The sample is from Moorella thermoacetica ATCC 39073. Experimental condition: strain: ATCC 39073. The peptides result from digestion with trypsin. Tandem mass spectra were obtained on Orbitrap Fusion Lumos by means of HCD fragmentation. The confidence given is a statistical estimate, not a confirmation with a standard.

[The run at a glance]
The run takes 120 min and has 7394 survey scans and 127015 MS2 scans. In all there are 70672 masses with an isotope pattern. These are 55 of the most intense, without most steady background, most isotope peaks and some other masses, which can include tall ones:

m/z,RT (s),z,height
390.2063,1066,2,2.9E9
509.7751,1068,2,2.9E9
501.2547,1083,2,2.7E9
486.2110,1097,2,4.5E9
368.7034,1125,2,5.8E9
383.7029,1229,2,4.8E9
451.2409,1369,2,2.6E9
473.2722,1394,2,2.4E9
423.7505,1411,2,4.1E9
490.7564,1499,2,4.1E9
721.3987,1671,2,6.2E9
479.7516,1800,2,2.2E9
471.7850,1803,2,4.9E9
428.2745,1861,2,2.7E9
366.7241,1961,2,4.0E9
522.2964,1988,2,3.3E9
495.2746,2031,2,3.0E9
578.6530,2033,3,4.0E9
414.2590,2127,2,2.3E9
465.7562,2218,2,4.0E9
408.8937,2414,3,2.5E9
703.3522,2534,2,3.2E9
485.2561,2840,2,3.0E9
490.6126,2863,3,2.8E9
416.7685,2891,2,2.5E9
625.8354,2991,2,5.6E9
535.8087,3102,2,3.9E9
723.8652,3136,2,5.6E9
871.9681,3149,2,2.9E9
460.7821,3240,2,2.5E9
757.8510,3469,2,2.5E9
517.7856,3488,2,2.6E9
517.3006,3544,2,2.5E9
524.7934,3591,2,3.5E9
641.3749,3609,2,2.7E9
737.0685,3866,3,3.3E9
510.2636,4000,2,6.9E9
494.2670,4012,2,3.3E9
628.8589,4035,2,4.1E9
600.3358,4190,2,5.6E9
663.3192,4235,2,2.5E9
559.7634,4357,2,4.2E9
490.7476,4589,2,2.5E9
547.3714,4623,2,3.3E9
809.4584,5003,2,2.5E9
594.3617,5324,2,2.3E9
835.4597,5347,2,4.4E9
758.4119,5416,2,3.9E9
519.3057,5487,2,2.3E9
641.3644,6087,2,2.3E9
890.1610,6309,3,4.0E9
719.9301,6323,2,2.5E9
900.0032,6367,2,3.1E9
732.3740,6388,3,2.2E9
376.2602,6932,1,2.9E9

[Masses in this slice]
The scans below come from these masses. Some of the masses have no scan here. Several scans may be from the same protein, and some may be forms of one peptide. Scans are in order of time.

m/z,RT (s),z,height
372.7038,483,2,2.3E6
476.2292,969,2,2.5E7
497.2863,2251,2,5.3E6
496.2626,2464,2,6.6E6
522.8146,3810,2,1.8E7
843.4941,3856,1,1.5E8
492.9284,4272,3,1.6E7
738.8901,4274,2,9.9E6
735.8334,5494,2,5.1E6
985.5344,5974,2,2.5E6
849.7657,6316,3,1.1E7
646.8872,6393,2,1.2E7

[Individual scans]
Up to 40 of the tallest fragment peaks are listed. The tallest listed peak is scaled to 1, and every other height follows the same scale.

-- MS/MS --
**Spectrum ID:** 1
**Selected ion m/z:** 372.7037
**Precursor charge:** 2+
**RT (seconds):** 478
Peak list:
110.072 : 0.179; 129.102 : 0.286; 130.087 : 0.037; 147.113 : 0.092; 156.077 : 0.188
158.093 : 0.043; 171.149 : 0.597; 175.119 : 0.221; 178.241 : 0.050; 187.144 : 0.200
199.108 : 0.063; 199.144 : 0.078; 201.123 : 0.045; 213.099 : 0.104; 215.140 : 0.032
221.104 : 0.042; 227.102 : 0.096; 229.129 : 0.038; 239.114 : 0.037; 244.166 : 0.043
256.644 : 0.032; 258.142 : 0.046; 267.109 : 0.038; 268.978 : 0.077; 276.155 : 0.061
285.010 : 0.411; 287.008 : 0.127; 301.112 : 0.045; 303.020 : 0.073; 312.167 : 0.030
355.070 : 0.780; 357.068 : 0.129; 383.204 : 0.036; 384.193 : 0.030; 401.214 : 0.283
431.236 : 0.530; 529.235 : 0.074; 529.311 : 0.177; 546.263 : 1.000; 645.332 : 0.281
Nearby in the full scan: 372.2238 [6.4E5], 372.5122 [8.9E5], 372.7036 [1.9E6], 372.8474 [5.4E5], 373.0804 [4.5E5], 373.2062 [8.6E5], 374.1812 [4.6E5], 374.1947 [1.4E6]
Best hit: VVDGQAR
Conf.: 0.80
Protein: Sigma54 specific transcriptional regulator, Fis family (Moth_1713, Q2RHS4), if the peptide is right
Marked peaks:
mz,ion
158.093,y1-NH3
171.149,a2
175.119,y1
199.144,b2
229.129,y2-NH3
301.112,int DGQ
431.236,y4
529.235,y5-NH3
546.263,y5
645.332,y6

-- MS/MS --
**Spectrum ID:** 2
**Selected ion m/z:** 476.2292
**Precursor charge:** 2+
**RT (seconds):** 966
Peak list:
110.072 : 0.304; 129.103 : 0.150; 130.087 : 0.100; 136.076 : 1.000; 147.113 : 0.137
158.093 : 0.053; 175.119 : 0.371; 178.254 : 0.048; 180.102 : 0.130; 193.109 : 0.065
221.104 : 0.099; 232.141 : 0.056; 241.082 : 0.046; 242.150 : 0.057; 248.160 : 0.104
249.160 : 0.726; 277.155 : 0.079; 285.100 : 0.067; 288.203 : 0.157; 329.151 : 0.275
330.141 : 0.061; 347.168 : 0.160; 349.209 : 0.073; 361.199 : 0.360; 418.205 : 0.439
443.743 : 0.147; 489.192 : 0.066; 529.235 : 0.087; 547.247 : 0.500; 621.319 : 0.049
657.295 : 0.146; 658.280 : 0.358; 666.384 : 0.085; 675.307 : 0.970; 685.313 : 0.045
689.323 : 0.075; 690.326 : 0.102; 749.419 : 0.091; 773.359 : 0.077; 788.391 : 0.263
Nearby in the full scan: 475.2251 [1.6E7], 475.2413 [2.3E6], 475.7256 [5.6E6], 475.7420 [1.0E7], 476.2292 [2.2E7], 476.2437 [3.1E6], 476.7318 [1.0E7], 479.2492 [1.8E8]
Best hit: YLQEAGDR
Conf.: 0.99
Protein: Sigma54 specific transcriptional regulator, Fis family (Moth_1713, Q2RHS4)
Marked peaks:
mz,ion
136.076,immonium Y
158.093,y1-NH3
175.119,y1
242.150,int LQ
249.160,a2
277.155,b2
330.141,y3-NH3
347.168,y3
418.205,y4
529.235,y5-H2O
547.247,y5
657.295,y6-H2O
658.280,y6-NH3
675.307,y6
788.391,y7

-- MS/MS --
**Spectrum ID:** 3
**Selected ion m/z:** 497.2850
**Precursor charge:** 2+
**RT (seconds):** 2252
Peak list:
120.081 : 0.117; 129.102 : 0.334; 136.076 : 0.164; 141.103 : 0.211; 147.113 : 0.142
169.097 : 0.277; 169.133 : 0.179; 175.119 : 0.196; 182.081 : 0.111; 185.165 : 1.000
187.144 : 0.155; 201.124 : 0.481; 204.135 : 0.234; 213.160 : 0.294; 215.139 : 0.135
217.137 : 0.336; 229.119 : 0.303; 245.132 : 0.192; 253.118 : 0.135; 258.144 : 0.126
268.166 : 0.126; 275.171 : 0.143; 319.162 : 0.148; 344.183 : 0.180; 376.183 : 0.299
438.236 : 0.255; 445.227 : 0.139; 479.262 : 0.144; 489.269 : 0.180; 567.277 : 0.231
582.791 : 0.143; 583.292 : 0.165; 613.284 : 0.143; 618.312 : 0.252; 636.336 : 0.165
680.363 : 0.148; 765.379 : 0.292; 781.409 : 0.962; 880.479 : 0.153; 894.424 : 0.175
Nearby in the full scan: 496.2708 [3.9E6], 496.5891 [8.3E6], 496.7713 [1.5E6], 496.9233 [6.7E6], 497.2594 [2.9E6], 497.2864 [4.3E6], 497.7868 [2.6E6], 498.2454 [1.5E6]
Best hit: LVTLEYQK
Conf.: 0.99
Protein: Sigma54 specific transcriptional regulator, Fis family (Moth_1713, Q2RHS4)
Marked peaks:
mz,ion
129.102,y1-H2O
136.076,immonium Y
147.113,y1
185.165,a2
213.160,b2
258.144,y2-NH3
275.171,y2
344.183,int TLE
438.236,y3
567.277,y4
680.363,y5
781.409,y6
880.479,y7

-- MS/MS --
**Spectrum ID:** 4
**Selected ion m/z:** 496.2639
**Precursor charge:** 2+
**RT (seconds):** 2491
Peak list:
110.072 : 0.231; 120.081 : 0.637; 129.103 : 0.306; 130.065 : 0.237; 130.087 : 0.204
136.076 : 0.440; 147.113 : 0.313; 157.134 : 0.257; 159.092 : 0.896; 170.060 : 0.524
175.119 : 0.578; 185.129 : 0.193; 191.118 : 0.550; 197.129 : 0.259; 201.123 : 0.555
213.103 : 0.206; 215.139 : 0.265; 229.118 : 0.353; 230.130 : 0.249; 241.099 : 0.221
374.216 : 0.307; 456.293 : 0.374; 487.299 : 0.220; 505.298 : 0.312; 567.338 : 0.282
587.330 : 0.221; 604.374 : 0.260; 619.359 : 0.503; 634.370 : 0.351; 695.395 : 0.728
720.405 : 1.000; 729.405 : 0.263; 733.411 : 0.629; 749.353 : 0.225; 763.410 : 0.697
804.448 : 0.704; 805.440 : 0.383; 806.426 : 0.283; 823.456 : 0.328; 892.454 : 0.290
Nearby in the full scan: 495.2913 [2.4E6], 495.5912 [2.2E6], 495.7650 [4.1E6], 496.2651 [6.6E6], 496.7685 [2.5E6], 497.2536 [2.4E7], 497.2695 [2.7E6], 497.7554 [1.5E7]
Best hit: VEEFLAAGR
Conf.: 0.99
Protein: Sigma54 specific transcriptional regulator, Fis family (Moth_1713, Q2RHS4)
Marked peaks:
mz,ion
120.081,immonium F
175.119,y1
201.123,a2
229.118,b2
374.216,y4
487.299,y5
634.370,y6
763.410,y7
892.454,y8

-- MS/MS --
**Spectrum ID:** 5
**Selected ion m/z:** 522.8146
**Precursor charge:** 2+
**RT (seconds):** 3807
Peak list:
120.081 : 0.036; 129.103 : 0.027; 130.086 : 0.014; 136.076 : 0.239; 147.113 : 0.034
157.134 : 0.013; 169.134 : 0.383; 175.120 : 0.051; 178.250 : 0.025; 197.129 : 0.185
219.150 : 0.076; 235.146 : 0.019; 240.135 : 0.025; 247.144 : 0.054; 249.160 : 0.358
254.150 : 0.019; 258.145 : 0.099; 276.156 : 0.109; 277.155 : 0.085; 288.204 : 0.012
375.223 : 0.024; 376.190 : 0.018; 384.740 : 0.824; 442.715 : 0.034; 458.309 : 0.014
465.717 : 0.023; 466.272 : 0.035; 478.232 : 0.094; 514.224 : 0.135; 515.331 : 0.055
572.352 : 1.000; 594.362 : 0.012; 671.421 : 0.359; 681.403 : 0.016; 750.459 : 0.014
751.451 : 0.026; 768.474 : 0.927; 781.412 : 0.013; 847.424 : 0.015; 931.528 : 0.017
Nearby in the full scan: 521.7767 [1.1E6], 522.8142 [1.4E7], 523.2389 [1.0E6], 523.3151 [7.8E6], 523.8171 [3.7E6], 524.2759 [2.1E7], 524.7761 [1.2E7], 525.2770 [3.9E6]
Best hit: LYPVGGGLLR
Conf.: 0.99
Protein: Sigma54 specific transcriptional regulator, Fis family (Moth_1713, Q2RHS4)
Marked peaks:
mz,ion
136.076,immonium Y
169.134,int PV-CO
175.120,y1
197.129,int PV
249.160,a2
254.150,int PVG
277.155,b2
288.204,y2
384.740,y8++
458.309,y4
466.272,y9++
515.331,y5
572.352,y6
671.421,y7
751.451,y8-NH3
768.474,y8

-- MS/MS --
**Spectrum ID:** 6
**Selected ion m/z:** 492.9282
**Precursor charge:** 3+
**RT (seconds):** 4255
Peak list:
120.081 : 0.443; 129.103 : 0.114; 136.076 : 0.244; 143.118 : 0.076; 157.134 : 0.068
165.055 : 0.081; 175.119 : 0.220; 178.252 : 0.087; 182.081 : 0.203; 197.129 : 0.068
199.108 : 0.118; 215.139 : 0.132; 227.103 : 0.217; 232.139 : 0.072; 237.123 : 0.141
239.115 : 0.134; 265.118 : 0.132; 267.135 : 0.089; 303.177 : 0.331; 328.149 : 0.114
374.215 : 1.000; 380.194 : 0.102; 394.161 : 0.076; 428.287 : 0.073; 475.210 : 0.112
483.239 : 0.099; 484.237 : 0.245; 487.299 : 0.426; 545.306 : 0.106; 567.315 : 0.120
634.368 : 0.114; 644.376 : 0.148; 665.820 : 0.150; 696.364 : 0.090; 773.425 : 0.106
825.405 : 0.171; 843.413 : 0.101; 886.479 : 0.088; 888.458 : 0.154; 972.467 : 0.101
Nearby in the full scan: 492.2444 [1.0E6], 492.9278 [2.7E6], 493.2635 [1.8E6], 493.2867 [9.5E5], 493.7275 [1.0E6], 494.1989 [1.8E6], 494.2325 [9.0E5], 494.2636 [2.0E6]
Compared with scan 4, the neutral mass is about 485.25 Da heavier. Shared peaks include scan 4's y1, y4, y5 and y6.
Best hit: EIDKVEEFLAAGR
Conf.: 0.99
Protein: Sigma54 specific transcriptional regulator, Fis family (Moth_1713, Q2RHS4)
Marked peaks:
mz,ion
120.081,immonium F
175.119,y1
215.139,a2
232.139,y2
303.177,y3
374.215,y4
487.299,y5
567.315,b5-H2O
634.368,y6
696.364,b6-H2O
825.405,b7-H2O
843.413,b7
972.467,b8-H2O

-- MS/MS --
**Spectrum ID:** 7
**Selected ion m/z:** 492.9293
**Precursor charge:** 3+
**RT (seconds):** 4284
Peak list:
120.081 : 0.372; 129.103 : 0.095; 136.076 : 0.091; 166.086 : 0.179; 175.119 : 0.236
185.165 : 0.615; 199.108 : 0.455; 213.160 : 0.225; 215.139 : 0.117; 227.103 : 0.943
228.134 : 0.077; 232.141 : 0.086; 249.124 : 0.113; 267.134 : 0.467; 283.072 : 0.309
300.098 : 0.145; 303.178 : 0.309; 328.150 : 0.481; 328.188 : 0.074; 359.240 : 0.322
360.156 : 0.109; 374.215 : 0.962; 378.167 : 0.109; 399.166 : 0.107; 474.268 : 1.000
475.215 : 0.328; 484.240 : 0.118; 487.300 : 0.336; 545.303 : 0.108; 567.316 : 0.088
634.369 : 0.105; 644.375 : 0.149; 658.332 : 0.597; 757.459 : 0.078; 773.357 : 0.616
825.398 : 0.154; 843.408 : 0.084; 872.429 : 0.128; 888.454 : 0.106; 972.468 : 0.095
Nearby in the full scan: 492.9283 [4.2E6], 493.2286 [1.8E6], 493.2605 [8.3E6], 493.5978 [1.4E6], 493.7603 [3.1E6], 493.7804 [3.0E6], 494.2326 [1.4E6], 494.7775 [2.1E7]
Same precursor as scan 6 and at about the same time. The peaks in common include that scan's b7, y1, y2, y3, y4, y5 and y6.
Best hit: EIDKVEEFLAAGR
Conf.: 0.99
Protein: Sigma54 specific transcriptional regulator, Fis family (Moth_1713, Q2RHS4)
Marked peaks:
mz,ion
120.081,immonium F
175.119,y1
215.139,a2
232.141,y2
303.178,y3
374.215,y4
487.300,y5
567.316,b5-H2O
634.369,y6
825.398,b7-H2O
843.408,b7
972.468,b8-H2O

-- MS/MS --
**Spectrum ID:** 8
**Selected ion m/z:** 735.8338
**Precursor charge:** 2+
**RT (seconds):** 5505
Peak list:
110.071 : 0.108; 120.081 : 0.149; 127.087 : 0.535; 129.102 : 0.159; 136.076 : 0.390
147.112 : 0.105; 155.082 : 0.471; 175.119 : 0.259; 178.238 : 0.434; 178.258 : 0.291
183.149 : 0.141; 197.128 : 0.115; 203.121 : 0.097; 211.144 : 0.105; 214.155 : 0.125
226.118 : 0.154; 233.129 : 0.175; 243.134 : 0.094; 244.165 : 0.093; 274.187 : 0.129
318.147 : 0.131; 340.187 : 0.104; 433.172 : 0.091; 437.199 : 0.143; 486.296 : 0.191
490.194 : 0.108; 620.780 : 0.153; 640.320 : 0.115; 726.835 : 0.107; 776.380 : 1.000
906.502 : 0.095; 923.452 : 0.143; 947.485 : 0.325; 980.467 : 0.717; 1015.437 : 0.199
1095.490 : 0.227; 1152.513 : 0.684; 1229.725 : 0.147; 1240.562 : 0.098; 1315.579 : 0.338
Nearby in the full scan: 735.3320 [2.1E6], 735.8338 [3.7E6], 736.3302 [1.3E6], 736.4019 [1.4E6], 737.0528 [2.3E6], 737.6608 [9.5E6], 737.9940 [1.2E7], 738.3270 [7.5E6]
Best hit: MVPQMADMLFC(cam)K
Conf.: 0.90
Protein: Sigma54 specific transcriptional regulator, Fis family (Moth_1713, Q2RHS4)
Marked peaks:
mz,ion
120.081,immonium F
129.102,y1-H2O
147.112,y1
203.121,a2
620.780,y10++
726.835,parent-H2O++
1015.437,y8
1240.562,y10

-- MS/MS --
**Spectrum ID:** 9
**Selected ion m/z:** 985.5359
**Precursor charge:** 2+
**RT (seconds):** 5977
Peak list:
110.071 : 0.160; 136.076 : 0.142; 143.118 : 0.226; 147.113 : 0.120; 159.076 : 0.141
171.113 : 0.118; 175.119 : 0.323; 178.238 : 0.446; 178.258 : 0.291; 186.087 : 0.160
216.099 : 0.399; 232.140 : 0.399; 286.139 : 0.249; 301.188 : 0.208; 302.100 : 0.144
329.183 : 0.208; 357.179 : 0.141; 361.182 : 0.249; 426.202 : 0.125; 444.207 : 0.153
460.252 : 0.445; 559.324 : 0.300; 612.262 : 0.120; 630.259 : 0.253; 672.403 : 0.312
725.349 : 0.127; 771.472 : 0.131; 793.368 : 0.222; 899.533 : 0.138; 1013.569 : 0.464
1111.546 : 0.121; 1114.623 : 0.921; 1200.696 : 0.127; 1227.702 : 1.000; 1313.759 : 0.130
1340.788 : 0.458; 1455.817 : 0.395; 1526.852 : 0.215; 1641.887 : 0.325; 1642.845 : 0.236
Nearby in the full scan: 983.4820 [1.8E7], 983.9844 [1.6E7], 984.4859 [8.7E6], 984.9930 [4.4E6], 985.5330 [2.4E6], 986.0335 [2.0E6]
Best hit: SAGIDADILTNQVLVVEGR
Conf.: 0.99
Protein: Sigma54 specific transcriptional regulator, Fis family (Moth_1713, Q2RHS4)
Marked peaks:
mz,ion
143.118,int GI-CO
159.076,b2
171.113,int GI
175.119,y1
216.099,b3
232.140,y2
286.139,int GID
301.188,a4
302.100,int DAD
329.183,b4
357.179,int AGID
361.182,y3
426.202,b5-H2O
444.207,b5
460.252,y4
559.324,y5
612.262,b7-H2O
672.403,y6
725.349,b8-H2O
771.472,y7
899.533,y8
1013.569,y9
1114.623,y10
1227.702,y11
1340.788,y12
1455.817,y13
1526.852,y14
1641.887,y15

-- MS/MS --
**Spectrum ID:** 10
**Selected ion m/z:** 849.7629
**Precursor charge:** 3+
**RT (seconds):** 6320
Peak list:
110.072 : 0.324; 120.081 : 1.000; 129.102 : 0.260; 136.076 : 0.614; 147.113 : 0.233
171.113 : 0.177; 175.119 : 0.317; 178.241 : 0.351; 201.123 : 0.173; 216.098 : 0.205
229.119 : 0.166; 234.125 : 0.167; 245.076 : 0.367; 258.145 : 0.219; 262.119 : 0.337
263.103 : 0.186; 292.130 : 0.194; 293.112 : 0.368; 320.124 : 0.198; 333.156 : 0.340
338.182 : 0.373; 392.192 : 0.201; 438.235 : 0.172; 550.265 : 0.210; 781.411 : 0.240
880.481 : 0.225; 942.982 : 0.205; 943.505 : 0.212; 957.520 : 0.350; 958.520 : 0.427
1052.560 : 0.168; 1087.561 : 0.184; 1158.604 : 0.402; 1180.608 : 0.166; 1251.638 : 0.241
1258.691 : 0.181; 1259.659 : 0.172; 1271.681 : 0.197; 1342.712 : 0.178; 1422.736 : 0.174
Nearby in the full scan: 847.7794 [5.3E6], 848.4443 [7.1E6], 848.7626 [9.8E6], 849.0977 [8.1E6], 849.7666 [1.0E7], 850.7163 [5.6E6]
Best hit: LGFDEVYEVAYGAHLVTLEYQK as its M+3 isotope
Conf.: 0.90
Protein: Sigma54 specific transcriptional regulator, Fis family (Moth_1713, Q2RHS4)
Marked peaks:
mz,ion
110.072,immonium H
120.081,immonium F
129.102,y1-H2O
136.076,immonium Y
147.113,y1
171.113,b2
258.145,y2-NH3
292.130,int AYG
320.124,int GFD
438.235,y3
781.411,y6
880.481,y7
1258.691,y11

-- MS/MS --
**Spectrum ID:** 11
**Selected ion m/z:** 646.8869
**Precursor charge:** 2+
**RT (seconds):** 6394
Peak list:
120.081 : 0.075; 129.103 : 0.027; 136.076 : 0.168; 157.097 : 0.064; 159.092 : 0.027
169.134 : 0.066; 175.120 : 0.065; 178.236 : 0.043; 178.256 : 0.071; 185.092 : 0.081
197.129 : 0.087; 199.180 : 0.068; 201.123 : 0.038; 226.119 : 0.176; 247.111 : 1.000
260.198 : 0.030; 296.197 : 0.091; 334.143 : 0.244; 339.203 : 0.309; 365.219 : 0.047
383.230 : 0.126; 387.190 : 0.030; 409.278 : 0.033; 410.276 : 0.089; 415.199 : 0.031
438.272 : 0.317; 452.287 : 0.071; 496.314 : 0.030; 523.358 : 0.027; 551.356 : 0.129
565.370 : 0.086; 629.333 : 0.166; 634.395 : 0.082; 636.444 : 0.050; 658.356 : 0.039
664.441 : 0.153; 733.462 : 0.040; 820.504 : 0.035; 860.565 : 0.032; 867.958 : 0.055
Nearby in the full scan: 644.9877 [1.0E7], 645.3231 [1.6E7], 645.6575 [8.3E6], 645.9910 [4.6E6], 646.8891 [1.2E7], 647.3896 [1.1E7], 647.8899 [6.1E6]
Best hit: LLPQLVPVVSPM
Conf.: 0.99
Protein: Sigma54 specific transcriptional regulator, Fis family (Moth_1713, Q2RHS4)
Marked peaks:
mz,ion
157.097,int SP-CO
169.134,int VP-CO
185.092,int SP
197.129,int VP
199.180,a2
226.119,int PQ
247.111,y2
296.197,int VPV
334.143,y3
339.203,int LPQ
383.230,int PVVS
409.278,int LVPV
415.199,y4-H2O
438.272,int PQLV
452.287,b4
565.370,b5
629.333,y6
634.395,int PQLVPV
636.444,a6
664.441,b6
860.565,b8

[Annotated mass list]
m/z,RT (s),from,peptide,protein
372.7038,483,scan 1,VVDGQAR (uncertain),"Sigma54 specific transcriptional regulator, Fis family (Q2RHS4), if the peptide is right"
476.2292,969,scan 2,YLQEAGDR,"Sigma54 specific transcriptional regulator, Fis family (Q2RHS4)"
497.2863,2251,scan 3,LVTLEYQK,"Sigma54 specific transcriptional regulator, Fis family (Q2RHS4)"
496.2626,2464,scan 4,VEEFLAAGR,"Sigma54 specific transcriptional regulator, Fis family (Q2RHS4)"
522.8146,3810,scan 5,LYPVGGGLLR,"Sigma54 specific transcriptional regulator, Fis family (Q2RHS4)"
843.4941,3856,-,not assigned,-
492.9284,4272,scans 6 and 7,EIDKVEEFLAAGR,"Sigma54 specific transcriptional regulator, Fis family (Q2RHS4)"
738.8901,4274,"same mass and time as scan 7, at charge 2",EIDKVEEFLAAGR,"Sigma54 specific transcriptional regulator, Fis family (Q2RHS4)"
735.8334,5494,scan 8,MVPQMADMLFC(cam)K,"Sigma54 specific transcriptional regulator, Fis family (Q2RHS4)"
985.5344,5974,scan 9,SAGIDADILTNQVLVVEGR,"Sigma54 specific transcriptional regulator, Fis family (Q2RHS4)"
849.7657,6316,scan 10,LGFDEVYEVAYGAHLVTLEYQK as its M+3 isotope,"Sigma54 specific transcriptional regulator, Fis family (Q2RHS4)"
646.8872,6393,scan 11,LLPQLVPVVSPM,"Sigma54 specific transcriptional regulator, Fis family (Q2RHS4)"

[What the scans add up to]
- Scans 2, 3, 4, 5, 6, 7, 8, 9, 10 and 11: 9 peptides of Sigma54 specific transcriptional regulator, Fis family (Moth_1713, Q2RHS4). These scans cover residues 61-73, 101-130, 152-163, 240-268 and 283-294 of its 748 residues. Scan 1 may belong here too.